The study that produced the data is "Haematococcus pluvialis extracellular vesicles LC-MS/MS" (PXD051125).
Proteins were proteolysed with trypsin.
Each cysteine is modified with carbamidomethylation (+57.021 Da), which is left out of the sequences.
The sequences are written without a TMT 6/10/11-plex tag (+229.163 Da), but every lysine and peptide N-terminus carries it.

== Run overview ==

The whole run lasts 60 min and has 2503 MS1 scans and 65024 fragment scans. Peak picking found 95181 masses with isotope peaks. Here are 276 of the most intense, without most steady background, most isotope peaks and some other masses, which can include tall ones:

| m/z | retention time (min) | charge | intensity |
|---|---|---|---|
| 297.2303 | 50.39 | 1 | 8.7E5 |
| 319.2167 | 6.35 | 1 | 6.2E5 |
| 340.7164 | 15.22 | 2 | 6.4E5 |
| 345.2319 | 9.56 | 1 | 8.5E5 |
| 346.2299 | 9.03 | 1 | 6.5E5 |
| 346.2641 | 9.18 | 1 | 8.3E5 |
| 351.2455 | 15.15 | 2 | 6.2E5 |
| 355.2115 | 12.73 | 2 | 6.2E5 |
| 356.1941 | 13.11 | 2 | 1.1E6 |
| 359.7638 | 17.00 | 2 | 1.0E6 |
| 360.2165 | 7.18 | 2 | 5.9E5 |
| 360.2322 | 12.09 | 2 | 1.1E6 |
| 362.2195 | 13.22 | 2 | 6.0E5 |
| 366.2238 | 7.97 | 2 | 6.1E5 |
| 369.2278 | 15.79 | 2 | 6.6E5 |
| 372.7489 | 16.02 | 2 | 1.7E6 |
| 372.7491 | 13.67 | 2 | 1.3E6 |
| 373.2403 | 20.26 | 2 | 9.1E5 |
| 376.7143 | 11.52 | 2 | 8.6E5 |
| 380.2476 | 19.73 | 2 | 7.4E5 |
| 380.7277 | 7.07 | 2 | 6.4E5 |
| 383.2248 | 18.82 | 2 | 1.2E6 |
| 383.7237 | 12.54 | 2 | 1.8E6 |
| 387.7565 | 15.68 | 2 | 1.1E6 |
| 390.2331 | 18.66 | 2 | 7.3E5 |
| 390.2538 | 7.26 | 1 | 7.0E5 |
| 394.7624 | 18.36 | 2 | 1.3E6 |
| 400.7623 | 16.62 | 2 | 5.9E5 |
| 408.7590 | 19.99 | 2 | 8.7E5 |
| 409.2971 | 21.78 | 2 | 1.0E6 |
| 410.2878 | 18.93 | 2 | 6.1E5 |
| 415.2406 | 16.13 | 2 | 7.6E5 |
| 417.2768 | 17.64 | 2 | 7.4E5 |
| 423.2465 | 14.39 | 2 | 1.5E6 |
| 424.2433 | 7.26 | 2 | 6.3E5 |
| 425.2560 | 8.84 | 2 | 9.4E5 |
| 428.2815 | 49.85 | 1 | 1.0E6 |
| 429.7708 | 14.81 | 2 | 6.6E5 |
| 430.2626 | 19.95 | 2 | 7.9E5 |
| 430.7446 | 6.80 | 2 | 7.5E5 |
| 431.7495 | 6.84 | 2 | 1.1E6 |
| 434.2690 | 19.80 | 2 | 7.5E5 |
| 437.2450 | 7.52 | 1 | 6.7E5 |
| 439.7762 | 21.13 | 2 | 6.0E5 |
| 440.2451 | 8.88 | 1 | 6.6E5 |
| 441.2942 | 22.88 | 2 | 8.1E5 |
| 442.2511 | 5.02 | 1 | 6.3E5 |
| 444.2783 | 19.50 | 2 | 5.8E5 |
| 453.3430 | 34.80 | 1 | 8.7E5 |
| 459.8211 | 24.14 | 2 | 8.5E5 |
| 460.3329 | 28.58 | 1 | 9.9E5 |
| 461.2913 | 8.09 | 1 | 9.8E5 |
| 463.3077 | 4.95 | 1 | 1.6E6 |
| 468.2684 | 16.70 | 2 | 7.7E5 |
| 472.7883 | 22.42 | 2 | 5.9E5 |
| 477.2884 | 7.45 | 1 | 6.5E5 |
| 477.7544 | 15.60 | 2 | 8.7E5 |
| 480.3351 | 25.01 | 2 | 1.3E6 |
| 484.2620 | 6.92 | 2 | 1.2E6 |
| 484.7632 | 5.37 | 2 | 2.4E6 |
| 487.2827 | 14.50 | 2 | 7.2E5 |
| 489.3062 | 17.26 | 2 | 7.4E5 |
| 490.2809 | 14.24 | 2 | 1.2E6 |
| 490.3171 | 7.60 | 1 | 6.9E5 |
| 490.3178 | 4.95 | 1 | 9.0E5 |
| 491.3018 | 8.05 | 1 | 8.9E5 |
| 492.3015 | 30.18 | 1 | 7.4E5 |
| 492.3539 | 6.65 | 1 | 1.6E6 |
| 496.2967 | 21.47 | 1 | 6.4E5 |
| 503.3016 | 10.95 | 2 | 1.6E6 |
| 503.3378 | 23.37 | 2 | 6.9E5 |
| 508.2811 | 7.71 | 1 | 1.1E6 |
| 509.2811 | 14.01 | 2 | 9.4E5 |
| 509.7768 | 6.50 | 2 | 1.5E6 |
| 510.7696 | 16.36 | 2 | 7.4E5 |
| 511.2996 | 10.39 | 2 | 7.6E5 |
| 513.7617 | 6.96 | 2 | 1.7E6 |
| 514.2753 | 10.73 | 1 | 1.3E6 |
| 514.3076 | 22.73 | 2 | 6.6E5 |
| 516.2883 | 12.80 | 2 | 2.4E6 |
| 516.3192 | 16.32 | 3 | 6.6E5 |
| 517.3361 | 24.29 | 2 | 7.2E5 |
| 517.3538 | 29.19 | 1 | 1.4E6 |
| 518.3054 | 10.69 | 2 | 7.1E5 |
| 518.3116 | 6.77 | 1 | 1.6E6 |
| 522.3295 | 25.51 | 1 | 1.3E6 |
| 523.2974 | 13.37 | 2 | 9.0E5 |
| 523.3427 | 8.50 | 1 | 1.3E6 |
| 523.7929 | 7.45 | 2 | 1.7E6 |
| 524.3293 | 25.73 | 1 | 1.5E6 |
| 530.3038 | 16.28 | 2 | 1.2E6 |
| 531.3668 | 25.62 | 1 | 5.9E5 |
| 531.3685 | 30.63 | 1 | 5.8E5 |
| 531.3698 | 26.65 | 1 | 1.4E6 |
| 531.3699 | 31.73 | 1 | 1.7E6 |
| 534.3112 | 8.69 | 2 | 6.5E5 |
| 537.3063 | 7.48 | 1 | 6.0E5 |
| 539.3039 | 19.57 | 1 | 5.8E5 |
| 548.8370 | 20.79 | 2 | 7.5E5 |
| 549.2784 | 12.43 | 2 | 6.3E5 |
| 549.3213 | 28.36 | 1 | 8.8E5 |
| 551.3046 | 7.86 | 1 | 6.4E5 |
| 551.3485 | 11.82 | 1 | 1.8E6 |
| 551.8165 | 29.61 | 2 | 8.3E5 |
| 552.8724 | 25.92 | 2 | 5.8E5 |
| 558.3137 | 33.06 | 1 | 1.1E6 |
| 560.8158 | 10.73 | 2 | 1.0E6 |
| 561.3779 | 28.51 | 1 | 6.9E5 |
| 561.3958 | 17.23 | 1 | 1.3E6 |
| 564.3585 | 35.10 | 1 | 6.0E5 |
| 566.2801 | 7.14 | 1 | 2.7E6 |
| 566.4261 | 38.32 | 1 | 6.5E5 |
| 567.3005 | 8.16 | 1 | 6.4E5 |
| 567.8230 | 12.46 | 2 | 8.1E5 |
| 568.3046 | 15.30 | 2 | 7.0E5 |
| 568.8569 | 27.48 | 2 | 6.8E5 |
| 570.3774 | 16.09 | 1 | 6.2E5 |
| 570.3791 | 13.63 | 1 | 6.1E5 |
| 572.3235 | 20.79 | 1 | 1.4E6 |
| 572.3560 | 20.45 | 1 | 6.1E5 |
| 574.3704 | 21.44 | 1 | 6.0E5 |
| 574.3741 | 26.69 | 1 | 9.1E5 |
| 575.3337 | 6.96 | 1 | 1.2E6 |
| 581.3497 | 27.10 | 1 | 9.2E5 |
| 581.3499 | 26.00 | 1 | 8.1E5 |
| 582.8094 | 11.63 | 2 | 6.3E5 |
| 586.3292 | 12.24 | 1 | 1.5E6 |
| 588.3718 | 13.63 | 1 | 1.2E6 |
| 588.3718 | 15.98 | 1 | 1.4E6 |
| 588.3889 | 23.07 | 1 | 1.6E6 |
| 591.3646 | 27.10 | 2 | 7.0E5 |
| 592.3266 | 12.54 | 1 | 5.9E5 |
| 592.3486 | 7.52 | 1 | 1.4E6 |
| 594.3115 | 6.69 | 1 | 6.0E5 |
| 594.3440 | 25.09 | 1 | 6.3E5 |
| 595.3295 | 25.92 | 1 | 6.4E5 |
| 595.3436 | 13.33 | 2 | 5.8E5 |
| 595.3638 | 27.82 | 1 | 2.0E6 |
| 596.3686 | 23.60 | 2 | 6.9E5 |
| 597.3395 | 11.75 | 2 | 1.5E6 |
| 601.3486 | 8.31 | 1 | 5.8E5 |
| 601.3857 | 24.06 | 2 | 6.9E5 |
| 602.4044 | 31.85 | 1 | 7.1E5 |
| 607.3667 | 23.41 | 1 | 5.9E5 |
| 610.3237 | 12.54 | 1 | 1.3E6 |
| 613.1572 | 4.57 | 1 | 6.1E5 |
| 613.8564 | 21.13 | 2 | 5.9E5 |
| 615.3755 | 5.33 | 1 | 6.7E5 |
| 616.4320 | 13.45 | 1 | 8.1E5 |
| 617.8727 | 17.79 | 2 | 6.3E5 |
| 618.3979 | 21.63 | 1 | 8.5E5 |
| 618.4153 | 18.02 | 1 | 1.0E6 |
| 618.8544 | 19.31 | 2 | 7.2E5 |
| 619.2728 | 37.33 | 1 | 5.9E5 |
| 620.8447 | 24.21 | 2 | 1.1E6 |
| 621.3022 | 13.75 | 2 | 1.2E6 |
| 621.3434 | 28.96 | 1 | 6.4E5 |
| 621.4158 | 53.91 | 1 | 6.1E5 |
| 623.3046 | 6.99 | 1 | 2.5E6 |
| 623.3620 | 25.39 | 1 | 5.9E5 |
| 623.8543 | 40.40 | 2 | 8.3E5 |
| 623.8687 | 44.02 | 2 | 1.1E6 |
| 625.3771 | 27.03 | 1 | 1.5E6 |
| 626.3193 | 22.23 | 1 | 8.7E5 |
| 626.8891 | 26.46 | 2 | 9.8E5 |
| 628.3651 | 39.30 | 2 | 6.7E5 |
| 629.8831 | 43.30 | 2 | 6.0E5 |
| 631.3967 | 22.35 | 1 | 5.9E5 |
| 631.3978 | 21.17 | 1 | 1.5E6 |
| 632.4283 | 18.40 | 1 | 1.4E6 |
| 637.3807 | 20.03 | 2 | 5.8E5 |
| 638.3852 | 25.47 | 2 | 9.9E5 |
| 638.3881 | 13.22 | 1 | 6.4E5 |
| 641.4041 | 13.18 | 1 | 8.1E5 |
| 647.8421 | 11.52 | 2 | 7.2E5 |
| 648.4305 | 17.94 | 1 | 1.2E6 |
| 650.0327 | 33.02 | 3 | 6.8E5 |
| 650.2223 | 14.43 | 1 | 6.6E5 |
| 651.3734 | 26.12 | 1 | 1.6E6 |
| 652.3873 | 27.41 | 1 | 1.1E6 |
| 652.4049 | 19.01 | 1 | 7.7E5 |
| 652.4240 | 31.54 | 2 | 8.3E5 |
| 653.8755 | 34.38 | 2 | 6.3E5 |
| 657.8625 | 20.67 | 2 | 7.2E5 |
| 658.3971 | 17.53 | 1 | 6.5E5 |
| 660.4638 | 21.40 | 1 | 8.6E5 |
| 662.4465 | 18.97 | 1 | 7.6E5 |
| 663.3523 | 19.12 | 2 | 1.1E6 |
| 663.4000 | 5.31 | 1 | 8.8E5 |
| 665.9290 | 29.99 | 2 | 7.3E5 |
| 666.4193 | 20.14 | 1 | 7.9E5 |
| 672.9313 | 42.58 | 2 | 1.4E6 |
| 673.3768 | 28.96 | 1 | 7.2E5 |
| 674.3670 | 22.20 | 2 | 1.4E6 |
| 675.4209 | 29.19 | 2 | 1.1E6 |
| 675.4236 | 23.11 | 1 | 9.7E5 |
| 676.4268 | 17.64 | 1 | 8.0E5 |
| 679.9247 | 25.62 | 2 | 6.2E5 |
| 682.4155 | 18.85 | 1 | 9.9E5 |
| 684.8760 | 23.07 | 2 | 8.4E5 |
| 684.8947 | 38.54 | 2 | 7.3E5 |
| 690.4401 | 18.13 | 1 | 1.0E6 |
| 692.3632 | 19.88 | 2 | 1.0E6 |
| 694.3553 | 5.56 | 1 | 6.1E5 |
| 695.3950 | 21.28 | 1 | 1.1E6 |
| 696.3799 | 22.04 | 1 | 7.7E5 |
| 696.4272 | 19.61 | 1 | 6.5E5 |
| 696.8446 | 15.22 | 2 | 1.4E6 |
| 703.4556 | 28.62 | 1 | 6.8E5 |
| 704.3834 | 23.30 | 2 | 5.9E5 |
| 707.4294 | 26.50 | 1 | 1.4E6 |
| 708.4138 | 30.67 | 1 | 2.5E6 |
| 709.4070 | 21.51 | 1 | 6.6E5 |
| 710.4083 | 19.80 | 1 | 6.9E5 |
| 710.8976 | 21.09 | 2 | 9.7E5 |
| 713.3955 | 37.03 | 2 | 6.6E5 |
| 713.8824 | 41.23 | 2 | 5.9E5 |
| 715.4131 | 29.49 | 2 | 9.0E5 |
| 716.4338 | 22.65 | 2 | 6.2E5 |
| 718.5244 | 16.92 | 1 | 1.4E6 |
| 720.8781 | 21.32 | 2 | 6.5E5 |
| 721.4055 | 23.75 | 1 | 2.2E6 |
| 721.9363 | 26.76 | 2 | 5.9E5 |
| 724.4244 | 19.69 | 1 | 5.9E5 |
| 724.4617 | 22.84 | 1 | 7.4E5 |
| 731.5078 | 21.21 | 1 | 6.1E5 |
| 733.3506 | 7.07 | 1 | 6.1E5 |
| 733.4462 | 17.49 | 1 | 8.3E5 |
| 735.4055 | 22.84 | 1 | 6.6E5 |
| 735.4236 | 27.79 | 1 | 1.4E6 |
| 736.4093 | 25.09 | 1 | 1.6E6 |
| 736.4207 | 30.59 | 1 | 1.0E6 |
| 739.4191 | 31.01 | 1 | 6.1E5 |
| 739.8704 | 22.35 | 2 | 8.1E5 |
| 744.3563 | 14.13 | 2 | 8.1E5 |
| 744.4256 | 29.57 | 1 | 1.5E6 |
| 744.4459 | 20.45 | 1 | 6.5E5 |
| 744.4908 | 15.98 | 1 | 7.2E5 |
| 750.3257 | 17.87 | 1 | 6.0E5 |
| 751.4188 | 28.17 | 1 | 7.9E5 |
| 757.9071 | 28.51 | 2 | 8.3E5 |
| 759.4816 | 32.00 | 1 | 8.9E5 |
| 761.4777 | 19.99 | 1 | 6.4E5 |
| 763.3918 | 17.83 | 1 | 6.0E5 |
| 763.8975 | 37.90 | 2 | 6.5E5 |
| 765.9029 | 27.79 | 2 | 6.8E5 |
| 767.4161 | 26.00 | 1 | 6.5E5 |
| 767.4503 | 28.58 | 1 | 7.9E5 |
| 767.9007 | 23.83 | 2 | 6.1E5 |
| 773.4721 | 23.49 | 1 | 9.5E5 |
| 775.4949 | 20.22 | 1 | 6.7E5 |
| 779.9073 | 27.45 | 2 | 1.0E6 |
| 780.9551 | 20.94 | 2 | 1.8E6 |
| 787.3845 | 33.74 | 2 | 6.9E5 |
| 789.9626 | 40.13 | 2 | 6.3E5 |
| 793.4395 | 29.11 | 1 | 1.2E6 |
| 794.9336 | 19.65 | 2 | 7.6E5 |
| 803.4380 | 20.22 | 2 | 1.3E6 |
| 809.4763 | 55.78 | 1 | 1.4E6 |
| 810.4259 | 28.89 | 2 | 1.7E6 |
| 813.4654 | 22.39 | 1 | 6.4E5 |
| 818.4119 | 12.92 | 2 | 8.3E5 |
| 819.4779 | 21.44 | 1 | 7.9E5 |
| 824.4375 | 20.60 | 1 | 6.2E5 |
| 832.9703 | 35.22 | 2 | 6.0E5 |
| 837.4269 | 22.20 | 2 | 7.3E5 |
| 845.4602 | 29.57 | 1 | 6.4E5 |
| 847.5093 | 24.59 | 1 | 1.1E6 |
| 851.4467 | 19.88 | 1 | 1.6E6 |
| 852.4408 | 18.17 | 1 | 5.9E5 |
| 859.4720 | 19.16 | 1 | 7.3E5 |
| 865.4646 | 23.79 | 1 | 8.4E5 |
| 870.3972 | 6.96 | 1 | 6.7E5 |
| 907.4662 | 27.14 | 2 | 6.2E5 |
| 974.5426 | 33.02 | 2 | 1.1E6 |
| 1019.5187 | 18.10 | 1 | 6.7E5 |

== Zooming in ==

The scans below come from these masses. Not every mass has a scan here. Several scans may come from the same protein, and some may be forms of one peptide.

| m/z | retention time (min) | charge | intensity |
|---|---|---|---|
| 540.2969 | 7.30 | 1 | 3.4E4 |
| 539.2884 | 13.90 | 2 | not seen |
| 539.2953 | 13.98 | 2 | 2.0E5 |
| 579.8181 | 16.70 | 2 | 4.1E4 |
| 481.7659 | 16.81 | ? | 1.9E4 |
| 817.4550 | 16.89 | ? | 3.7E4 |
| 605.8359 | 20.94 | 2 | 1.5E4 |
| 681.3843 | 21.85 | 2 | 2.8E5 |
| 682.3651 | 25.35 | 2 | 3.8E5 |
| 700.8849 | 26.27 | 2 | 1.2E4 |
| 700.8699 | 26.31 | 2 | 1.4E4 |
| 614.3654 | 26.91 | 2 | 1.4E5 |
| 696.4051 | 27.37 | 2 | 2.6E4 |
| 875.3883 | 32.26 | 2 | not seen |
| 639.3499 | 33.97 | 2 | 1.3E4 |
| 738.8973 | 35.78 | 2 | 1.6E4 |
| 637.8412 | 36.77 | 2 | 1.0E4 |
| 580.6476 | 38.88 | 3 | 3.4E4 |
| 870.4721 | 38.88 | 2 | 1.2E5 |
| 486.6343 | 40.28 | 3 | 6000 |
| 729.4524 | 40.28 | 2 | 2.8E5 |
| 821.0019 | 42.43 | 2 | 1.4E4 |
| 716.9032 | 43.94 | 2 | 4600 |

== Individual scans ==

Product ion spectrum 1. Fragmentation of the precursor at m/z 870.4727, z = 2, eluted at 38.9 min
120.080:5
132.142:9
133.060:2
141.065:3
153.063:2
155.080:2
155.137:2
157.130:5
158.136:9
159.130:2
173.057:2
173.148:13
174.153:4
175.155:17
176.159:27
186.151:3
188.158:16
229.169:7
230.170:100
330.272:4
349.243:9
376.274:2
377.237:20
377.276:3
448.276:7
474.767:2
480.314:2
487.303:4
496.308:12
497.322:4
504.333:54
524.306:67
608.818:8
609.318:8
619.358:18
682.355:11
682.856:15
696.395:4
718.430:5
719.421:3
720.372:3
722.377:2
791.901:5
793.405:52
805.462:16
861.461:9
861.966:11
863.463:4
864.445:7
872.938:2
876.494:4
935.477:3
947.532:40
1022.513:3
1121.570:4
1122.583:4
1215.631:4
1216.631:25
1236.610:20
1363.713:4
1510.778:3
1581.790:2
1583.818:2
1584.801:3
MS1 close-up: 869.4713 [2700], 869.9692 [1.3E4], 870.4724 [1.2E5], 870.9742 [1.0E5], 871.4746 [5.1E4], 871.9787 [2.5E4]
Call: FFPGDAASVDQK
P(correct): 0.99
From: Piwi domain-containing protein (HaLaN_25639, A0A6A0A453, Haematococcus lacustris)
What each peak is: {"376.274": "y(1)", "504.333": "y(2)", "619.358": "y(3)", "718.430": "y(4)", "805.462": "y(5)", "876.494": "y(6)", "947.532": "y(7)", "1216.631": "y(10)", "608.818": "y(10)(2+)", "1363.713": "y(11)", "682.355": "y(11)(2+)", "377.237": "b(1)", "524.306": "b(2)", "793.405": "b(5)", "864.445": "b(6)", "935.477": "b(7)", "1022.513": "b(8)", "1121.570": "b(9)", "1236.610": "b(10)", "487.303": "y(2)-17", "349.243": "a(1)", "496.308": "a(2)", "861.461": "precursor-18(2+)", "861.966": "precursor-17(2+)", "155.080": "internal PG", "173.057": "internal GD", "120.080": "imm. F", "230.170": "intact tag", "609.318": "y(10)(2+)+i", "682.856": "y(11)(2+)+i", "1122.583": "b(9)+i"}

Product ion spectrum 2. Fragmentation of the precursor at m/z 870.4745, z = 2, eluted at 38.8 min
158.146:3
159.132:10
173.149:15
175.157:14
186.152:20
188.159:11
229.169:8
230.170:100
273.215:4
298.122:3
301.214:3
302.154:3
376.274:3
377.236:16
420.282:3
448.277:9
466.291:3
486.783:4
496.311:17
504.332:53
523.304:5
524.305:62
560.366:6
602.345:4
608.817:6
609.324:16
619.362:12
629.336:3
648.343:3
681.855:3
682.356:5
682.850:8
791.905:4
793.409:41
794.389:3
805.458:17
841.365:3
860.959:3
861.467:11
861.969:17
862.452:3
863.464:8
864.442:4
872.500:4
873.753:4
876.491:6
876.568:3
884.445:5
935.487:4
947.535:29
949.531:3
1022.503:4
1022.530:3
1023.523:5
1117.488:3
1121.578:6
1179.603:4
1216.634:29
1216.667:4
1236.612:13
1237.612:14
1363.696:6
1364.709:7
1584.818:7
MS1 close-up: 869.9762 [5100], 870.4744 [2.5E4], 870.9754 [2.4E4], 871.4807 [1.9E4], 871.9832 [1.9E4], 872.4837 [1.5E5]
Same precursor as scan 1 and at about the same time. Shared peaks include that scan's y(3), y(5), y(6), y(7), y(10), y(10)(2+), y(11) and y(11)(2+).
Call: FFPGDAASVDQK
P(correct): 0.99
From: Piwi domain-containing protein (HaLaN_25639, A0A6A0A453, Haematococcus lacustris)
What each peak is: {"376.274": "y(1)", "504.332": "y(2)", "619.362": "y(3)", "805.458": "y(5)", "876.491": "y(6)", "947.535": "y(7)", "1216.634": "y(10)", "608.817": "y(10)(2+)", "1363.696": "y(11)", "682.356": "y(11)(2+)", "377.236": "b(1)", "524.305": "b(2)", "793.409": "b(5)", "864.442": "b(6)", "935.487": "b(7)", "1022.503": "b(8)", "1121.578": "b(9)", "1236.612": "b(10)", "496.311": "a(2)", "861.467": "precursor-18(2+)", "861.969": "precursor-17(2+)", "230.170": "intact tag", "1237.612": "b(10)+i", "1364.709": "y(11)+i"}

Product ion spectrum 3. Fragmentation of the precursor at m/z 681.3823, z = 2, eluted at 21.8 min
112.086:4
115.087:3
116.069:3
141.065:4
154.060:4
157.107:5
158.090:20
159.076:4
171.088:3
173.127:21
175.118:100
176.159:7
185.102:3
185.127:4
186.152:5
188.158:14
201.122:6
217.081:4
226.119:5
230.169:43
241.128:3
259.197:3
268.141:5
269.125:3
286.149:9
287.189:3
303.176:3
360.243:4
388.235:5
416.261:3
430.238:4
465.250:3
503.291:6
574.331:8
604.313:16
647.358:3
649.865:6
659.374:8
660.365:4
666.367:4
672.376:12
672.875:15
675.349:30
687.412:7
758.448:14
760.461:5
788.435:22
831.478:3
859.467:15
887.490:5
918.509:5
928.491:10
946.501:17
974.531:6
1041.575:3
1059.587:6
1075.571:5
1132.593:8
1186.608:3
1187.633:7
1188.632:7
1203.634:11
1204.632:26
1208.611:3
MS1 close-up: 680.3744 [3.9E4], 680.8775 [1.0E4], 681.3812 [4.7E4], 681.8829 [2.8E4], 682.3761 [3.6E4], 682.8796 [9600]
Call: GTSEAIASIQR
P(correct): 0.99
From: Uncharacterized protein (HaLaN_08686, A0A699YRQ7, Haematococcus lacustris)
What each peak is: {"175.118": "y(1)", "303.176": "y(2)", "416.261": "y(3)", "503.291": "y(4)", "574.331": "y(5)", "687.412": "y(6)", "758.448": "y(7)", "887.490": "y(8)", "974.531": "y(9)", "1075.571": "y(10)", "287.189": "b(1)", "388.235": "b(2)", "604.313": "b(4)", "675.349": "b(5)", "788.435": "b(6)", "859.467": "b(7)", "946.501": "b(8)", "1059.587": "b(9)", "1187.633": "b(10)", "157.107": "y(1)-18", "158.090": "y(1)-17", "286.149": "y(2)-17", "928.491": "b(8)-18", "1041.575": "b(9)-18", "259.197": "a(1)", "360.243": "a(2)", "647.358": "a(5)", "831.478": "a(7)", "918.509": "a(8)", "672.376": "precursor-18(2+)", "672.875": "precursor-17(2+)", "141.065": "internal AS-18", "159.076": "internal AS", "173.127": "internal SI-28", "185.127": "internal AI", "201.122": "internal SI", "217.081": "internal SE", "112.086": "imm. R-17", "230.169": "intact tag", "1188.632": "b(10)+i"}

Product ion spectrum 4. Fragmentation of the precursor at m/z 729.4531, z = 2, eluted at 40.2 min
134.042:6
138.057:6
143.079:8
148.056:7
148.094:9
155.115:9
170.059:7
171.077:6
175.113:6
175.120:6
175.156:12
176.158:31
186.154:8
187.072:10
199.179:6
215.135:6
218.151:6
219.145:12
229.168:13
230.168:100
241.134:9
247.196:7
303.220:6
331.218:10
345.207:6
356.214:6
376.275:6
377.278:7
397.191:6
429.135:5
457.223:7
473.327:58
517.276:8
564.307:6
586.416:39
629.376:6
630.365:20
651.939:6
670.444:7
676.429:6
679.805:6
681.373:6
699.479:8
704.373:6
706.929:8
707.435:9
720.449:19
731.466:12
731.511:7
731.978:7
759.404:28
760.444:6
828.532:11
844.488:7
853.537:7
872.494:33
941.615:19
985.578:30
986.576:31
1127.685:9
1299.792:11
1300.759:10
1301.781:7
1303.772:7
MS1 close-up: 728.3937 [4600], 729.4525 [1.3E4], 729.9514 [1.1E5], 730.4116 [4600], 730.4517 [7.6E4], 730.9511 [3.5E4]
Call: TGELEILPK
P(correct): 0.99
From: valine--tRNA ligase (HaLaN_07391, A0A699YRE2, Haematococcus lacustris)
What each peak is: {"376.275": "y(1)", "473.327": "y(2)", "586.416": "y(3)", "828.532": "y(5)", "941.615": "y(6)", "1127.685": "y(8)", "331.218": "b(1)", "517.276": "b(3)", "630.365": "b(4)", "759.404": "b(5)", "872.494": "b(6)", "985.578": "b(7)", "303.220": "a(1)", "720.449": "precursor-18(2+)", "356.214": "internal LEI", "230.168": "intact tag", "986.576": "b(7)+i"}

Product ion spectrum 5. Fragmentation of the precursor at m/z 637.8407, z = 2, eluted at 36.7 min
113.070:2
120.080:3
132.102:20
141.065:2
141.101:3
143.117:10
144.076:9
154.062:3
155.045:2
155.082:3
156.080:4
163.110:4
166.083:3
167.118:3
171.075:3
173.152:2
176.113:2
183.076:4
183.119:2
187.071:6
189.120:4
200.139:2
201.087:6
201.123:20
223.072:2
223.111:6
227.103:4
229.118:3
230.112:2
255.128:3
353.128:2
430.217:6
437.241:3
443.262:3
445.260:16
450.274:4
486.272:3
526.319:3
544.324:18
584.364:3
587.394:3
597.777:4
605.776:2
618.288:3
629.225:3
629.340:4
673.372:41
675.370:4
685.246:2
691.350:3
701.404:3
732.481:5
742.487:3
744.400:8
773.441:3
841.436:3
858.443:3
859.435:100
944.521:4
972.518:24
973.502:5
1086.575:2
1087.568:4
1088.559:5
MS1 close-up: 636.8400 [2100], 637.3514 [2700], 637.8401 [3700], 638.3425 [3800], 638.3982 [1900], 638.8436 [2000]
Call: QSVEADINGL
P(correct): 0.99
From: Keratin, type I cytoskeletal 10 (KRT10, P13645, Homo sapiens) (or a close relative), a common contaminant
What each peak is: {"132.102": "y(1)", "189.120": "y(2)", "445.260": "b(2)", "544.324": "b(3)", "673.372": "b(4)", "744.400": "b(5)", "859.435": "b(6)", "972.518": "b(7)", "1086.575": "b(8)", "526.319": "b(3)-18", "841.436": "b(6)-18", "944.521": "a(7)", "629.340": "precursor-17(2+)", "183.076": "internal EA-18", "187.071": "internal AD", "201.087": "internal EA", "201.123": "internal VE-28", "229.118": "internal VE"}

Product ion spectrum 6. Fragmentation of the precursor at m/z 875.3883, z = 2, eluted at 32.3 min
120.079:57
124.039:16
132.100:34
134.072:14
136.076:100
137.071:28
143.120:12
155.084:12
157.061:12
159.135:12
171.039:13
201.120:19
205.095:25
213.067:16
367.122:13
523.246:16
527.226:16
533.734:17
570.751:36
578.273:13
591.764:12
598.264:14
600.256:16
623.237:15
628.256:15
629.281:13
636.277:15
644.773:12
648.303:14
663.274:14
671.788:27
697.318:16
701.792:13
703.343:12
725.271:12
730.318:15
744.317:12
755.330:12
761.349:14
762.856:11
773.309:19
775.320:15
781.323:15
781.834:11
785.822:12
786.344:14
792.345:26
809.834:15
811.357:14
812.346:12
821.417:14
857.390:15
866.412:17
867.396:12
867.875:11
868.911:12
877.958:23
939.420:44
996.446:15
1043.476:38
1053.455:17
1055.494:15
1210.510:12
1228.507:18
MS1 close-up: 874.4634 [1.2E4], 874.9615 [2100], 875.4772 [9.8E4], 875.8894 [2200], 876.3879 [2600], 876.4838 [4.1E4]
Call: GSSGGGCFGGSSGGYGGL
P(correct): 0.65
Other possibilities: anything else, 0.35
From: Keratin, type I cytoskeletal 10 (KRT10, P13645, Homo sapiens) (or a close relative), a common contaminant, if the peptide is right
What each peak is: {"132.100": "y(1)", "523.246": "y(6)", "697.318": "y(8)", "811.357": "y(10)", "792.345": "b(7)", "939.420": "b(8)", "996.446": "b(9)", "1053.455": "b(10)", "120.079": "imm. F", "136.076": "imm. Y"}

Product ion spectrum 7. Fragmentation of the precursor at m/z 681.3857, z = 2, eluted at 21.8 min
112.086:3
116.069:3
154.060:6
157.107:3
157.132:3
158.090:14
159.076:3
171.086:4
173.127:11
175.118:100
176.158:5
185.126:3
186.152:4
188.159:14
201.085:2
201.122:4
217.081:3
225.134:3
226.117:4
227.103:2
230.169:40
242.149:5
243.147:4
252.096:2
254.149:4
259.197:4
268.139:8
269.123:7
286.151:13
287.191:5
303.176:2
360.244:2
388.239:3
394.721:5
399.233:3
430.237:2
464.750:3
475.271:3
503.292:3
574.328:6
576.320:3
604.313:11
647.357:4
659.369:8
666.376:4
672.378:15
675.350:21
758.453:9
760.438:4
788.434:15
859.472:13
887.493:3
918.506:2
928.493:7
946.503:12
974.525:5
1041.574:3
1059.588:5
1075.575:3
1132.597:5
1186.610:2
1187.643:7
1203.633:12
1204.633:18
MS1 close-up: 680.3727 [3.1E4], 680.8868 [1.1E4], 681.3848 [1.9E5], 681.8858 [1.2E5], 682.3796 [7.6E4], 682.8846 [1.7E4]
Same precursor as scan 3 and at about the same time. Recurring here: scan 3's y(1), y(2), y(4), y(5), y(7), y(8), y(9) and y(10).
Call: GTSEAIASIQR
P(correct): 0.99
From: Uncharacterized protein (HaLaN_08686, A0A699YRQ7, Haematococcus lacustris)
What each peak is: {"175.118": "y(1)", "303.176": "y(2)", "503.292": "y(4)", "574.328": "y(5)", "758.453": "y(7)", "887.493": "y(8)", "974.525": "y(9)", "1075.575": "y(10)", "287.191": "b(1)", "388.239": "b(2)", "475.271": "b(3)", "604.313": "b(4)", "675.350": "b(5)", "788.434": "b(6)", "859.472": "b(7)", "946.503": "b(8)", "1059.588": "b(9)", "1187.643": "b(10)", "157.107": "y(1)-18", "158.090": "y(1)-17", "286.151": "y(2)-17", "399.233": "y(3)-17", "928.493": "b(8)-18", "1041.574": "b(9)-18", "259.197": "a(1)", "360.244": "a(2)", "576.320": "a(4)", "647.357": "a(5)", "760.438": "a(6)", "918.506": "a(8)", "672.378": "precursor-18(2+)", "157.132": "internal AI-28", "159.076": "internal AS", "173.127": "internal SI-28", "185.126": "internal AI", "201.085": "internal EA", "201.122": "internal SI", "217.081": "internal SE", "242.149": "internal IQ", "112.086": "imm. R-17", "230.169": "intact tag"}

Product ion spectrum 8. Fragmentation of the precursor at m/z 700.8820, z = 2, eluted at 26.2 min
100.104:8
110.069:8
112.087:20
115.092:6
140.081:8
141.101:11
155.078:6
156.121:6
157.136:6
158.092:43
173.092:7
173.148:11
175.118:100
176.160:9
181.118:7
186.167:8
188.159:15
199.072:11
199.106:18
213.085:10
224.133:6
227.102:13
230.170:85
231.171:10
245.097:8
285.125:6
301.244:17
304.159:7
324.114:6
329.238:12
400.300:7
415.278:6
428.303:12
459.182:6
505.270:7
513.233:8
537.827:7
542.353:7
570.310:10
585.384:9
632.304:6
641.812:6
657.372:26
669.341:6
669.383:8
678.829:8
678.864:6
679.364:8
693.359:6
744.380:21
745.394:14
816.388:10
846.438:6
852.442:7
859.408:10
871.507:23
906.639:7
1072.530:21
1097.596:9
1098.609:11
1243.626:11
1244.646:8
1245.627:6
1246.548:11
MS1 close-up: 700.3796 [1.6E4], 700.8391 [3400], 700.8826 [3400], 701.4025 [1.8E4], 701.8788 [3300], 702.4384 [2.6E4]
Call: VVNDLTPEER
P(correct): 0.99
From: Uncharacterized protein (HaLaN_28175, A0A6A0AAB3, Haematococcus lacustris)
What each peak is: {"175.118": "y(1)", "304.159": "y(2)", "744.380": "y(6)", "859.408": "y(7)", "1072.530": "y(9)", "329.238": "b(1)", "428.303": "b(2)", "542.353": "b(3)", "657.372": "b(4)", "871.507": "b(6)", "1097.596": "b(8)", "158.092": "y(1)-17", "513.233": "y(4)-17", "301.244": "a(1)", "112.087": "imm. R-17", "230.170": "intact tag", "1098.609": "b(8)+i"}

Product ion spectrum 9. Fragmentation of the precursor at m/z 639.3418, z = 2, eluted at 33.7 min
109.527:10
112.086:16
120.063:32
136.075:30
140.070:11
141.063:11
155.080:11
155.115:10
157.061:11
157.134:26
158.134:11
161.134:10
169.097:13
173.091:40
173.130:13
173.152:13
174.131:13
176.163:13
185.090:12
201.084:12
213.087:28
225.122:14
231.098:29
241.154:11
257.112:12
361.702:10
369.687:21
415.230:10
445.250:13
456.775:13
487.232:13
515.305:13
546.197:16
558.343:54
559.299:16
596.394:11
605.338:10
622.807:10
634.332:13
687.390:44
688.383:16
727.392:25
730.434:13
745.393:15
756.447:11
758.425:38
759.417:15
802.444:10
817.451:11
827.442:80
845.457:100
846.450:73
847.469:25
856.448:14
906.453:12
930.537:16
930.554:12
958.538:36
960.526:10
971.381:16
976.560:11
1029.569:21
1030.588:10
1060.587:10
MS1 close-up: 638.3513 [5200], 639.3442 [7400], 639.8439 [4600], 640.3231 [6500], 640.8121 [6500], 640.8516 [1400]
Call: QSLEASLAET
P(correct): 0.98
From: Keratin, type I cytoskeletal 10 (KRT10, P13645, Homo sapiens) (or a close relative), a common contaminant
What each peak is: {"120.063": "y(1)", "558.343": "b(3)", "687.390": "b(4)", "758.425": "b(5)", "845.457": "b(6)", "958.538": "b(7)", "1029.569": "b(8)", "231.098": "y(2)-18", "827.442": "b(6)-18"}

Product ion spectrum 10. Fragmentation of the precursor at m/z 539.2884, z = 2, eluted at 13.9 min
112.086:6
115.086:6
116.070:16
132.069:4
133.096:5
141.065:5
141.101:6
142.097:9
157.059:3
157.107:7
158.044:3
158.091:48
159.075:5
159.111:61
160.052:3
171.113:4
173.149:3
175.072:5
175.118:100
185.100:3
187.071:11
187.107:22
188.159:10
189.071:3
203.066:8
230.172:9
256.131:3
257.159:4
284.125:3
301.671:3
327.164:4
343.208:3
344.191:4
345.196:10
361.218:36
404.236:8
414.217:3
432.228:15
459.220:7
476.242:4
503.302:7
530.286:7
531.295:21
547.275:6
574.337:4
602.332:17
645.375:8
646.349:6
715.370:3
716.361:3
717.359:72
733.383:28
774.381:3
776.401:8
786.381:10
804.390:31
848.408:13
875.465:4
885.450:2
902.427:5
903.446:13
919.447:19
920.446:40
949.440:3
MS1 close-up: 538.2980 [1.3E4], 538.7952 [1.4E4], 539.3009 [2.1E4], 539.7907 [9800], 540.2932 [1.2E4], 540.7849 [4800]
Call: DSVADSVR
P(correct): 0.99
From: GrpE protein homolog (HaLaN_06285, A0A699YNJ7, Haematococcus lacustris)
What each peak is: {"175.118": "y(1)", "361.218": "y(3)", "476.242": "y(4)", "547.275": "y(5)", "646.349": "y(6)", "733.383": "y(7)", "345.196": "b(1)", "432.228": "b(2)", "531.295": "b(3)", "602.332": "b(4)", "717.359": "b(5)", "804.390": "b(6)", "157.107": "y(1)-18", "158.091": "y(1)-17", "257.159": "y(2)-17", "343.208": "y(3)-18", "344.191": "y(3)-17", "459.220": "y(4)-17", "715.370": "y(7)-18", "716.361": "y(7)-17", "414.217": "b(2)-18", "786.381": "b(6)-18", "885.450": "b(7)-18", "404.236": "a(2)", "503.302": "a(3)", "574.337": "a(4)", "776.401": "a(6)", "530.286": "precursor-18(2+)", "159.075": "internal AD-28", "159.111": "internal SV-28", "171.113": "internal VA", "175.072": "internal DS-28", "187.071": "internal AD", "187.107": "internal SV", "203.066": "internal DS", "112.086": "imm. R-17"}

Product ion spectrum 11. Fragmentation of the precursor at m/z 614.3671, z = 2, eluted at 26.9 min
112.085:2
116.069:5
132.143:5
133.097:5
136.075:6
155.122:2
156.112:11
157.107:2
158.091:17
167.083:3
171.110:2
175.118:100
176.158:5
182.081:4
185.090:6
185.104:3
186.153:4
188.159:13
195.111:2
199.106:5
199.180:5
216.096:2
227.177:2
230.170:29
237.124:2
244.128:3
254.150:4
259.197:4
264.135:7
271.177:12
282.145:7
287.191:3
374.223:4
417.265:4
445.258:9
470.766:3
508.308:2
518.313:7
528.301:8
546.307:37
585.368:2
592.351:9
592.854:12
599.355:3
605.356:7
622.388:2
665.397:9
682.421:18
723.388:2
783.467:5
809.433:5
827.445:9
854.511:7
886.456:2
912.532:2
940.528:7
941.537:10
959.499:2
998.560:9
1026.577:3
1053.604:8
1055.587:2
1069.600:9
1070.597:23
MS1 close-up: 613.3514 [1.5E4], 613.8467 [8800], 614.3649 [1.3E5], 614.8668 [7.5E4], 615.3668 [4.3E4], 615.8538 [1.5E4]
Call: GSATPPSLLR
P(correct): 0.99
From: Uncharacterized protein (HaLaN_08686, A0A699YRQ7, Haematococcus lacustris)
What each peak is: {"175.118": "y(1)", "585.368": "y(5)", "682.421": "y(6)", "783.467": "y(7)", "854.511": "y(8)", "941.537": "y(9)", "287.191": "b(1)", "374.223": "b(2)", "445.258": "b(3)", "546.307": "b(4)", "827.445": "b(7)", "940.528": "b(8)", "1053.604": "b(9)", "157.107": "y(1)-18", "158.091": "y(1)-17", "271.177": "y(2)-17", "665.397": "y(6)-17", "528.301": "b(4)-18", "809.433": "b(7)-18", "259.197": "a(1)", "417.265": "a(3)", "518.313": "a(4)", "912.532": "a(8)", "605.356": "precursor-18(2+)", "171.110": "internal TP-28", "185.090": "internal PS", "195.111": "internal PP", "199.106": "internal TP", "199.180": "internal LL-28", "227.177": "internal LL", "264.135": "internal PPS-18", "282.145": "internal PPS", "508.308": "internal PPSLL", "112.085": "imm. R-17", "230.170": "intact tag"}

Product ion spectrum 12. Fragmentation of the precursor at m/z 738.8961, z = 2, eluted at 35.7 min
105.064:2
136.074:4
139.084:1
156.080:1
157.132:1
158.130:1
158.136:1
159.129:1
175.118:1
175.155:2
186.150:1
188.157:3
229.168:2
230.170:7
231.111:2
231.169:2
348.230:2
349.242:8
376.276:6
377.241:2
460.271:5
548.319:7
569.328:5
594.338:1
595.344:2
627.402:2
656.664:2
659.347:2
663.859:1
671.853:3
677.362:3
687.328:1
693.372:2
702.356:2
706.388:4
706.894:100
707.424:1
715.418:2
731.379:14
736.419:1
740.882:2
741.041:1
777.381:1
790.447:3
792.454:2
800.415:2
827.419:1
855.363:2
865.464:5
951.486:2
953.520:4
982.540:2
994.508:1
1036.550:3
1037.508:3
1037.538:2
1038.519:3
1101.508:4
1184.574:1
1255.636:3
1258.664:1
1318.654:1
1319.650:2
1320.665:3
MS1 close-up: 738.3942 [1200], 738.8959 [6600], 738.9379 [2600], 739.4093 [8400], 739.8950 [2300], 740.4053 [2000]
Call: FM[Oxidation]YLEGDK
P(correct): 0.99
From: Thioredoxin domain-containing protein (HaLaN_24451, A0A6A0A1E2, Haematococcus lacustris)
What each peak is: {"376.276": "y(1)", "548.319": "y(3)", "677.362": "y(4)", "790.447": "y(5)", "953.520": "y(6)", "377.241": "b(1)", "687.328": "b(3)", "800.415": "b(4)", "1101.508": "b(7)", "1036.550": "y(7)-64", "460.271": "b(2)-64", "736.419": "b(4)-64", "865.464": "b(5)-64", "1037.508": "b(7)-64", "349.242": "a(1)", "659.347": "a(3)", "706.894": "precursor-64(2+)", "136.074": "imm. Y", "230.170": "intact tag", "1038.519": "b(7)-64+i"}

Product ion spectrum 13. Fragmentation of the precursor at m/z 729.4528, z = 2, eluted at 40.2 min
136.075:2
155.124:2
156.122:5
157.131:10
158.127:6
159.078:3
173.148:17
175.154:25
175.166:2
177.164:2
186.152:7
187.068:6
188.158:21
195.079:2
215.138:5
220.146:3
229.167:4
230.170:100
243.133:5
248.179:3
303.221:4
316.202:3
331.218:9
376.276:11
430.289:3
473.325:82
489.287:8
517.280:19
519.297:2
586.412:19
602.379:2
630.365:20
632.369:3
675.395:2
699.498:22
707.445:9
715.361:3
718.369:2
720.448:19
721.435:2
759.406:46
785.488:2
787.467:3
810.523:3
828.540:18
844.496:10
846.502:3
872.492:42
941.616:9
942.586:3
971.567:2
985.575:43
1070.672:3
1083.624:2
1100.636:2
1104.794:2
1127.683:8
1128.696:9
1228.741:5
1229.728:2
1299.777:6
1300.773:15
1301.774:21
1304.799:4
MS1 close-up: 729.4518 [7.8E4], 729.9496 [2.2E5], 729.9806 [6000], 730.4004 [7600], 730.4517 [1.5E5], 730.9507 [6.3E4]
Same precursor as scan 4 and at about the same time. Recurring here: that scan's b(6), b(7), y(1), y(2), y(3), y(5), y(6) and y(8).
Call: TGELEILPK
P(correct): 0.99
From: valine--tRNA ligase (HaLaN_07391, A0A699YRE2, Haematococcus lacustris)
What each peak is: {"376.276": "y(1)", "473.325": "y(2)", "586.412": "y(3)", "699.498": "y(4)", "828.540": "y(5)", "941.616": "y(6)", "1070.672": "y(7)", "1127.683": "y(8)", "331.218": "b(1)", "517.280": "b(3)", "630.365": "b(4)", "759.406": "b(5)", "872.492": "b(6)", "985.575": "b(7)", "810.523": "y(5)-18", "303.221": "a(1)", "489.287": "a(3)", "844.496": "a(6)", "720.448": "precursor-18(2+)", "215.138": "internal EL-28", "243.133": "internal EL", "230.170": "intact tag", "1128.696": "y(8)+i"}

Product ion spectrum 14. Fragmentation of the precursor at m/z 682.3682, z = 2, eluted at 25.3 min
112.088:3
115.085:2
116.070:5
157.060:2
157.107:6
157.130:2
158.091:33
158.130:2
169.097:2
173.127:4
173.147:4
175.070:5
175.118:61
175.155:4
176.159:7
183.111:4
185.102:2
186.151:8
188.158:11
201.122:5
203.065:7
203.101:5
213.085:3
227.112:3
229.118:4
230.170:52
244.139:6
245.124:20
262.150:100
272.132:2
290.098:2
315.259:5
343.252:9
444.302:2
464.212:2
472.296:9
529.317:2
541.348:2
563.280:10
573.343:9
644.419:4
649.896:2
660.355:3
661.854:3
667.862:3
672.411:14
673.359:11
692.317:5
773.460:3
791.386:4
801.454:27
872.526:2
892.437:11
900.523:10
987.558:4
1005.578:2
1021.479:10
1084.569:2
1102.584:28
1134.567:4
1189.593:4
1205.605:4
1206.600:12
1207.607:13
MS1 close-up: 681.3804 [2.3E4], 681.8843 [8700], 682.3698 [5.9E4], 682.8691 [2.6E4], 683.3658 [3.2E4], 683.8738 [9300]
Call: LETVEVSDSR
P(correct): 0.99
From: Uncharacterized protein (HaLaN_08686, A0A699YRQ7, Haematococcus lacustris)
What each peak is: {"175.118": "y(1)", "262.150": "y(2)", "464.212": "y(4)", "563.280": "y(5)", "692.317": "y(6)", "791.386": "y(7)", "892.437": "y(8)", "1021.479": "y(9)", "343.252": "b(1)", "472.296": "b(2)", "573.343": "b(3)", "672.411": "b(4)", "801.454": "b(5)", "900.523": "b(6)", "987.558": "b(7)", "1102.584": "b(8)", "157.107": "y(1)-18", "158.091": "y(1)-17", "244.139": "y(2)-18", "245.124": "y(2)-17", "1084.569": "b(8)-18", "315.259": "a(1)", "444.302": "a(2)", "644.419": "a(4)", "773.460": "a(5)", "872.526": "a(6)", "673.359": "precursor-18(2+)", "173.127": "internal TV-28", "175.070": "internal SD-28", "183.111": "internal TV-18", "201.122": "internal TV", "203.065": "internal SD", "229.118": "internal VE", "290.098": "internal SDS", "112.088": "imm. R-17", "230.170": "intact tag"}

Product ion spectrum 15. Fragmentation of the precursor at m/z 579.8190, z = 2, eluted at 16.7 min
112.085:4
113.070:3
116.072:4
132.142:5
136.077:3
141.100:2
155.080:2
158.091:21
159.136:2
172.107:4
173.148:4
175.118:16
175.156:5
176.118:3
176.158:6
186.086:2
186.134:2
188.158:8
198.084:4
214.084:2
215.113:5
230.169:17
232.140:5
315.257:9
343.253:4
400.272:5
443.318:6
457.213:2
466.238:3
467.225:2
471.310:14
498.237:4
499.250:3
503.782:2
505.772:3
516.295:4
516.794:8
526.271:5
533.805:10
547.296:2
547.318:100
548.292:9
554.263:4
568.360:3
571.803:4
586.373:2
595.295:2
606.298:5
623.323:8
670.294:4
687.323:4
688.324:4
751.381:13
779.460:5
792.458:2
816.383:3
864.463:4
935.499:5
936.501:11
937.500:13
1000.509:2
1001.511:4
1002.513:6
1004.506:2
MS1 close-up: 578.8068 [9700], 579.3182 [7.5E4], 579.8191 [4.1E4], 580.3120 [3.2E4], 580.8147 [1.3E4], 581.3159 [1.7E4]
Call: LGAPPGGM[Oxidation]GR as its M+1 isotope
P(correct): 0.98
From: Piwi domain-containing protein (HaLaN_25639, A0A6A0A453, Haematococcus lacustris)
What each peak is: {"175.118": "y(1)", "232.140": "y(2)", "687.323": "y(7)", "343.253": "b(1)", "400.272": "b(2)", "471.310": "b(3)", "568.360": "b(4)", "779.460": "b(7)", "158.091": "y(1)-17", "215.113": "y(2)-17", "526.271": "y(6)-64", "623.323": "y(7)-64", "670.294": "y(7)-17", "751.381": "y(9)-64", "315.257": "a(1)", "443.318": "a(3)", "547.318": "precursor-64(2+)", "112.085": "imm. R-17", "230.169": "intact tag", "688.324": "y(7)+i"}

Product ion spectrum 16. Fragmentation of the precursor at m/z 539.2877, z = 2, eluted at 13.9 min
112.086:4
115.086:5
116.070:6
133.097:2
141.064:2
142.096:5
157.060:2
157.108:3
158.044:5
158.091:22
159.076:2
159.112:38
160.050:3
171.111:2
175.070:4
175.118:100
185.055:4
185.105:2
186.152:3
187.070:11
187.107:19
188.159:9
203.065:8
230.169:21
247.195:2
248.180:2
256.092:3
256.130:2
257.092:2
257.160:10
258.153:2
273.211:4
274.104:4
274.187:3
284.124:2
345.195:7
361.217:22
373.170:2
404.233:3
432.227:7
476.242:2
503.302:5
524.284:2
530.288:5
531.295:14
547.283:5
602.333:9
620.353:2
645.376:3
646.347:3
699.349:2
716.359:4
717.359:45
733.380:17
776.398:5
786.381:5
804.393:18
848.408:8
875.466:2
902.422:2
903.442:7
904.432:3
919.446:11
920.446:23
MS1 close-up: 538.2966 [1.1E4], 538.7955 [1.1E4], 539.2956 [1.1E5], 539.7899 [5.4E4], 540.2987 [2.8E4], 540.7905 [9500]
Same precursor as scan 10 and at about the same time. Shared peaks include scan 10's b(5), b(6), y(1), y(3), y(4), y(5), y(6) and y(7).
Call: DSVADSVR
P(correct): 0.99
From: GrpE protein homolog (HaLaN_06285, A0A699YNJ7, Haematococcus lacustris)
What each peak is: {"175.118": "y(1)", "274.187": "y(2)", "361.217": "y(3)", "476.242": "y(4)", "547.283": "y(5)", "646.347": "y(6)", "733.380": "y(7)", "345.195": "b(1)", "432.227": "b(2)", "531.295": "b(3)", "602.333": "b(4)", "717.359": "b(5)", "804.393": "b(6)", "157.108": "y(1)-18", "158.091": "y(1)-17", "257.160": "y(2)-17", "716.359": "y(7)-17", "699.349": "b(5)-18", "786.381": "b(6)-18", "404.233": "a(2)", "503.302": "a(3)", "776.398": "a(6)", "530.288": "precursor-18(2+)", "159.076": "internal AD-28", "159.112": "internal SV-28", "171.111": "internal VA", "175.070": "internal DS-28", "185.055": "internal DS-18", "187.070": "internal AD", "187.107": "internal SV", "203.065": "internal DS", "256.092": "internal ADS-18", "274.104": "internal ADS", "373.170": "internal SVAD", "112.086": "imm. R-17", "230.169": "intact tag"}

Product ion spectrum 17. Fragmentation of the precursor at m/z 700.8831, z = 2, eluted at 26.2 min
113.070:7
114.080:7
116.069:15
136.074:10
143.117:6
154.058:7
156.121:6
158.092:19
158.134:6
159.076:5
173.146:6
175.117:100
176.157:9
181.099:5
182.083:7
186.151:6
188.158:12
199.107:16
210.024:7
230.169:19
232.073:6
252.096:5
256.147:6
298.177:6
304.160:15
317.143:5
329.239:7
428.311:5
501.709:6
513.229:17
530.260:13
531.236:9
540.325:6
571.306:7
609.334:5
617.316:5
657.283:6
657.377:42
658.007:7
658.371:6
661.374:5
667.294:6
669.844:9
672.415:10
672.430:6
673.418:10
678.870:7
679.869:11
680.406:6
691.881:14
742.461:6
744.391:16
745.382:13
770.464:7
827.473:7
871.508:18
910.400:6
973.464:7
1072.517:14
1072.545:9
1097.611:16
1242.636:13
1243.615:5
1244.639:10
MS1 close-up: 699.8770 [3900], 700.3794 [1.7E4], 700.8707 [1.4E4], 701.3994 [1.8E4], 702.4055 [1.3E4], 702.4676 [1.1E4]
Same precursor as scan 8 and at about the same time. Recurring here: that scan's b(2), b(4), b(6), b(8), y(1), y(2), y(6) and y(9).
Call: VVNDLTPEER
P(correct): 0.99
From: Uncharacterized protein (HaLaN_28175, A0A6A0AAB3, Haematococcus lacustris)
What each peak is: {"175.117": "y(1)", "304.160": "y(2)", "530.260": "y(4)", "744.391": "y(6)", "973.464": "y(8)", "1072.517": "y(9)", "329.239": "b(1)", "428.311": "b(2)", "657.377": "b(4)", "770.464": "b(5)", "871.508": "b(6)", "1097.611": "b(8)", "158.092": "y(1)-17", "513.229": "y(4)-17", "691.881": "precursor-18(2+)", "181.099": "internal TP-18", "199.107": "internal TP", "230.169": "intact tag"}

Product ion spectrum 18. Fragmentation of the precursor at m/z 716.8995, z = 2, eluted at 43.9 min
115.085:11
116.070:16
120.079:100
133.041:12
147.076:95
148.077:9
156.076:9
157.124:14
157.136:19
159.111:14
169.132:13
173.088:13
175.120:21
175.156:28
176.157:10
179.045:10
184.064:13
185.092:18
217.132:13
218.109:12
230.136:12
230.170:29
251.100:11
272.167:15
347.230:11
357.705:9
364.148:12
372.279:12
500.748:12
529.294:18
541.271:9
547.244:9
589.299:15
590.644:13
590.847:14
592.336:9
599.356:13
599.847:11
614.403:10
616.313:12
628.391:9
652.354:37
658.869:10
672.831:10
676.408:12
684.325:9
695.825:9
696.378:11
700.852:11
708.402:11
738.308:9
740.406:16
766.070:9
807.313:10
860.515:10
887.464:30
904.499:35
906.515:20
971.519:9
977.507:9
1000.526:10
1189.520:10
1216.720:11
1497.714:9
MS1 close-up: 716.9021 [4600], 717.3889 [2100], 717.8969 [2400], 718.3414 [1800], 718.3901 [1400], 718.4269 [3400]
Call: unknown

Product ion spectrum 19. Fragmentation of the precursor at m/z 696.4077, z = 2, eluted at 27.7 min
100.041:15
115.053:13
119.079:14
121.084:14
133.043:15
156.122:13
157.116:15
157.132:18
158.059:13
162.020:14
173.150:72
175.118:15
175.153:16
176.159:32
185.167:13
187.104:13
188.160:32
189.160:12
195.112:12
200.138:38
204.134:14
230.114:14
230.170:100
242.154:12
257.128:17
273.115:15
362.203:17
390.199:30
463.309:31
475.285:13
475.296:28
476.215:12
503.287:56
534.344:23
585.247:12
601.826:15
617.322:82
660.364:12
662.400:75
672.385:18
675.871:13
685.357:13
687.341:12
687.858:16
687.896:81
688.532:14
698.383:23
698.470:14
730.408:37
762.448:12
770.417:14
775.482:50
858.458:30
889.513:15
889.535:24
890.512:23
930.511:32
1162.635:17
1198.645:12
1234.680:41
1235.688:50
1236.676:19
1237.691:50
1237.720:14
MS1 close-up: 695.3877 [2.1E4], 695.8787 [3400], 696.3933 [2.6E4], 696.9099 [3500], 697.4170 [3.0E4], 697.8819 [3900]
Call: CINLQASK
P(correct): 0.99
From: phosphoenolpyruvate carboxykinase (ATP) (HaLaN_01175, A0A699Y8M7, Haematococcus lacustris)
What each peak is: {"463.309": "y(2)", "534.344": "y(3)", "662.400": "y(4)", "775.482": "y(5)", "889.535": "y(6)", "390.199": "b(1)", "503.287": "b(2)", "617.322": "b(3)", "730.408": "b(4)", "858.458": "b(5)", "362.203": "a(1)", "475.285": "a(2)", "687.896": "precursor-17(2+)", "133.043": "imm. C(cam)", "230.170": "intact tag"}

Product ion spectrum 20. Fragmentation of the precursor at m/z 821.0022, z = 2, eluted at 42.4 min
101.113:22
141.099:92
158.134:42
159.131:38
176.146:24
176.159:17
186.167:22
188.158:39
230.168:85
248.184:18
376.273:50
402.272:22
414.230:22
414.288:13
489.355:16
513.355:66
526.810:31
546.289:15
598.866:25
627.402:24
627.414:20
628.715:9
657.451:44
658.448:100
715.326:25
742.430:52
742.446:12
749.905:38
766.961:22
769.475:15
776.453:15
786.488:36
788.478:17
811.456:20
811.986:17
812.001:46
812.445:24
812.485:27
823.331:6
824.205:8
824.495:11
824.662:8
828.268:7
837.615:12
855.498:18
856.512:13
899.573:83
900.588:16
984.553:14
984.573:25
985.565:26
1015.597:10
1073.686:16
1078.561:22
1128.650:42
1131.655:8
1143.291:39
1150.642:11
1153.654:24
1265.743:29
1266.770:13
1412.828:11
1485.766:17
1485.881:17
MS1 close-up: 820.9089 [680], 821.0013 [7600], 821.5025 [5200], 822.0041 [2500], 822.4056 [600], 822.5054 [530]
Call: ALVNDIEPALK
P(correct): 0.95
From: PHB domain-containing protein (HaLaN_13128, A0A699Z286, Haematococcus lacustris)
What each peak is: {"376.273": "y(1)", "489.355": "y(2)", "657.451": "y(4)", "786.488": "y(5)", "899.573": "y(6)", "1128.650": "y(8)", "414.288": "b(2)", "513.355": "b(3)", "627.402": "b(4)", "742.430": "b(5)", "855.498": "b(6)", "984.553": "b(7)", "1265.743": "b(10)", "769.475": "y(5)-17", "812.001": "precursor-18(2+)", "812.485": "precursor-17(2+)", "230.168": "intact tag"}

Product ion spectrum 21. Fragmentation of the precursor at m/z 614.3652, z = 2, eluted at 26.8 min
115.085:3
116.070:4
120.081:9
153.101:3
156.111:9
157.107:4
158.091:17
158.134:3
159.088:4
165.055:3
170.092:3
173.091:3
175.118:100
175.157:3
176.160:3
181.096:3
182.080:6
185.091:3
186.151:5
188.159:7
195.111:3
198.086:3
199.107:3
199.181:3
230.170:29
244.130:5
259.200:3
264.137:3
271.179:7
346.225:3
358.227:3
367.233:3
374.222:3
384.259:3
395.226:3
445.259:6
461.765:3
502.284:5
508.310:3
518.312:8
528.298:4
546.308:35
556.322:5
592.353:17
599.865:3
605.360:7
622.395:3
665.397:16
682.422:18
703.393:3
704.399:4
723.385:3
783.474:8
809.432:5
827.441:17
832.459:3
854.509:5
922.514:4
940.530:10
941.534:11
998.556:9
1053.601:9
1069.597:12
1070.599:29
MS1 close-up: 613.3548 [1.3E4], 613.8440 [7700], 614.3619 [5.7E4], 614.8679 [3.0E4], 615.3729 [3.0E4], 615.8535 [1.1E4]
Same precursor as scan 11 and at about the same time. The peaks in common include scan 11's b(7), b(8), b(9), y(1), y(6), y(7), y(8) and y(9).
Call: GSATPPSLLR
P(correct): 0.99
From: Uncharacterized protein (HaLaN_08686, A0A699YRQ7, Haematococcus lacustris)
What each peak is: {"175.118": "y(1)", "682.422": "y(6)", "783.474": "y(7)", "854.509": "y(8)", "941.534": "y(9)", "374.222": "b(2)", "445.259": "b(3)", "546.308": "b(4)", "827.441": "b(7)", "940.530": "b(8)", "1053.601": "b(9)", "157.107": "y(1)-18", "158.091": "y(1)-17", "271.179": "y(2)-17", "384.259": "y(3)-17", "665.397": "y(6)-17", "528.298": "b(4)-18", "809.432": "b(7)-18", "922.514": "b(8)-18", "259.200": "a(1)", "346.225": "a(2)", "518.312": "a(4)", "605.360": "precursor-18(2+)", "173.091": "internal AT", "181.096": "internal TP-18", "185.091": "internal PS", "195.111": "internal PP", "199.107": "internal TP", "395.226": "internal PPSL", "508.310": "internal PPSLL", "230.170": "intact tag"}

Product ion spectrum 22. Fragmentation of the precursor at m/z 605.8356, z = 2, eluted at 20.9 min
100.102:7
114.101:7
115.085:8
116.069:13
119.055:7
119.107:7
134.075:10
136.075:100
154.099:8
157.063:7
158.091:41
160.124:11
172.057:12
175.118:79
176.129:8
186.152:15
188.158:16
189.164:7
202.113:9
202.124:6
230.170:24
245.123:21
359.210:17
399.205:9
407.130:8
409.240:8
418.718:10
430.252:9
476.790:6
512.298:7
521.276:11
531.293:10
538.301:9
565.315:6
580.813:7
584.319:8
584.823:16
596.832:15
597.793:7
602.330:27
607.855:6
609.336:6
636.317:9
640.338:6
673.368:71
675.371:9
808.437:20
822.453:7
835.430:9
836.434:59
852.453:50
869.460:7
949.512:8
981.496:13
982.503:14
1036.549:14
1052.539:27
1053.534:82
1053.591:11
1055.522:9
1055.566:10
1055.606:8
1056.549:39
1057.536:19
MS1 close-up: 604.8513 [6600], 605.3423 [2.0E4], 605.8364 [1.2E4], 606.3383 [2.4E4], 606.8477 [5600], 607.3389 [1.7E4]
Call: EATAAYLSR
P(correct): 0.95
From: Uncharacterized protein (HaLaN_02143, A0A699YK60, Haematococcus lacustris)
What each peak is: {"175.118": "y(1)", "538.301": "y(4)", "609.336": "y(5)", "852.453": "y(8)", "359.210": "b(1)", "430.252": "b(2)", "531.293": "b(3)", "602.330": "b(4)", "673.368": "b(5)", "836.434": "b(6)", "949.512": "b(7)", "1036.549": "b(8)", "158.091": "y(1)-17", "245.123": "y(2)-17", "521.276": "y(4)-17", "835.430": "y(8)-17", "584.319": "b(4)-18", "808.437": "a(6)", "596.832": "precursor-18(2+)", "136.075": "imm. Y", "230.170": "intact tag"}

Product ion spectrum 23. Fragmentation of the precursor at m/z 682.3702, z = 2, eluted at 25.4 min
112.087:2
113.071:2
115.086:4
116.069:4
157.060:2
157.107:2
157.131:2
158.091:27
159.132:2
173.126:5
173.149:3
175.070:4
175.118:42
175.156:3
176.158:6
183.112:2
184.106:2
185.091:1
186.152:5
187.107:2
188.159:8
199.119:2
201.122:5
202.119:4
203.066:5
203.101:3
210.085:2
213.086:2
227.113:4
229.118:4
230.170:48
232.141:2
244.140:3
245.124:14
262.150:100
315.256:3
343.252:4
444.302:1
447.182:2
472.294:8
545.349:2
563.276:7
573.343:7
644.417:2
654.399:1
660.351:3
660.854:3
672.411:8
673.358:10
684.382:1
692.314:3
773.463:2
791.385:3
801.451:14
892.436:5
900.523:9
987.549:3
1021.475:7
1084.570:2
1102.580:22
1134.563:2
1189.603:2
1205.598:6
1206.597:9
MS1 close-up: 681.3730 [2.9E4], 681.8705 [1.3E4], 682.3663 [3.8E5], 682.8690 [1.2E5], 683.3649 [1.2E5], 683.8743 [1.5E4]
The same precursor as scan 14 and at about the same time. Shared peaks include that scan's b(8), y(1), y(2), y(5), y(6), y(7), y(8) and y(9).
Call: LETVEVSDSR
P(correct): 0.99
From: Uncharacterized protein (HaLaN_08686, A0A699YRQ7, Haematococcus lacustris)
What each peak is: {"175.118": "y(1)", "262.150": "y(2)", "563.276": "y(5)", "692.314": "y(6)", "791.385": "y(7)", "892.436": "y(8)", "1021.475": "y(9)", "343.252": "b(1)", "472.294": "b(2)", "573.343": "b(3)", "672.411": "b(4)", "801.451": "b(5)", "900.523": "b(6)", "987.549": "b(7)", "1102.580": "b(8)", "1189.603": "b(9)", "157.107": "y(1)-18", "158.091": "y(1)-17", "244.140": "y(2)-18", "245.124": "y(2)-17", "447.182": "y(4)-17", "654.399": "b(4)-18", "1084.570": "b(8)-18", "315.256": "a(1)", "444.302": "a(2)", "545.349": "a(3)", "644.417": "a(4)", "673.358": "precursor-18(2+)", "173.126": "internal TV-28", "175.070": "internal SD-28", "183.112": "internal TV-18", "187.107": "internal VS", "201.122": "internal TV", "203.066": "internal SD", "229.118": "internal VE", "112.087": "imm. R-17", "230.170": "intact tag"}

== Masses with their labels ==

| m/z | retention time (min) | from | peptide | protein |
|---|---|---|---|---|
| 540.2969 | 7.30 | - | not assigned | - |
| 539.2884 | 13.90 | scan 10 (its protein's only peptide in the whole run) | DSVADSVR | GrpE protein homolog (A0A699YNJ7) (rests on one peptide) |
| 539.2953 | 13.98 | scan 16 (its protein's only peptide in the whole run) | DSVADSVR | GrpE protein homolog (A0A699YNJ7) (rests on one peptide) |
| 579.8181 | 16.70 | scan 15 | LGAPPGGM[Oxidation]GR as its M+1 isotope | Piwi domain-containing protein (A0A6A0A453) |
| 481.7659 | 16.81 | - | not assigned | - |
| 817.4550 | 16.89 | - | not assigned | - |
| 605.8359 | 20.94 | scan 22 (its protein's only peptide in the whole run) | EATAAYLSR | Uncharacterized protein (A0A699YK60) (rests on one peptide) |
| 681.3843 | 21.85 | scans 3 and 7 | GTSEAIASIQR | Uncharacterized protein (A0A699YRQ7) |
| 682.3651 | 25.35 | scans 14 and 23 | LETVEVSDSR | Uncharacterized protein (A0A699YRQ7) |
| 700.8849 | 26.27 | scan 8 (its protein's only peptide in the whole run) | VVNDLTPEER | Uncharacterized protein (A0A6A0AAB3) (rests on one peptide) |
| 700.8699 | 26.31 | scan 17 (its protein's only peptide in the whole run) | VVNDLTPEER | Uncharacterized protein (A0A6A0AAB3) (rests on one peptide) |
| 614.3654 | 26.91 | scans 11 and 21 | GSATPPSLLR | Uncharacterized protein (A0A699YRQ7) |
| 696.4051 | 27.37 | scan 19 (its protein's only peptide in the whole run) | CINLQASK | phosphoenolpyruvate carboxykinase (ATP) (A0A699Y8M7) (rests on one peptide) |
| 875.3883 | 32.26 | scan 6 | GSSGGGCFGGSSGGYGGL (uncertain) | KRT10 of Homo sapiens (or a close relative), a contaminant, if the peptide is right |
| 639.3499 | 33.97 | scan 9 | QSLEASLAET | KRT10 of Homo sapiens (or a close relative), a contaminant |
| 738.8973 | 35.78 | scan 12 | FM[Oxidation]YLEGDK | Thioredoxin domain-containing protein (A0A6A0A1E2) |
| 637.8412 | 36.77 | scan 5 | QSVEADINGL | KRT10 of Homo sapiens (or a close relative), a contaminant |
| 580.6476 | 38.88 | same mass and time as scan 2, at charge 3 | FFPGDAASVDQK | Piwi domain-containing protein (A0A6A0A453) |
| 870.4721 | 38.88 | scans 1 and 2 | FFPGDAASVDQK | Piwi domain-containing protein (A0A6A0A453) |
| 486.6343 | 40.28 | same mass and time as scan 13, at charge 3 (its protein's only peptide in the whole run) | TGELEILPK | valine--tRNA ligase (A0A699YRE2) (rests on one peptide) |
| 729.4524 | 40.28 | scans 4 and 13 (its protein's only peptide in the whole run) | TGELEILPK | valine--tRNA ligase (A0A699YRE2) (rests on one peptide) |
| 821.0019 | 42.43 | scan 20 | ALVNDIEPALK | PHB domain-containing protein (A0A699Z286) |
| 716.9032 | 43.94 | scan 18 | not assigned | - |

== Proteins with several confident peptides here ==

- Scans 1, 2 and 15: 2 peptides of Piwi domain-containing protein (HaLaN_25639, A0A6A0A453, Haematococcus lacustris). These scans cover residues 86-95 and 280-291 of its 350 residues.
- Scans 3, 7, 11, 14, 21 and 23: 3 peptides of Uncharacterized protein (HaLaN_08686, A0A699YRQ7, Haematococcus lacustris). These scans cover residues 77-86, 274-283 and 385-395 of its 1331 residues.
- Scans 5 and 9: 2 peptides of Keratin, type I cytoskeletal 10 (KRT10, P13645, Homo sapiens), a common contaminant. These scans cover residues 246-255 and 387-396 of its 584 residues. Scan 6 may belong here too.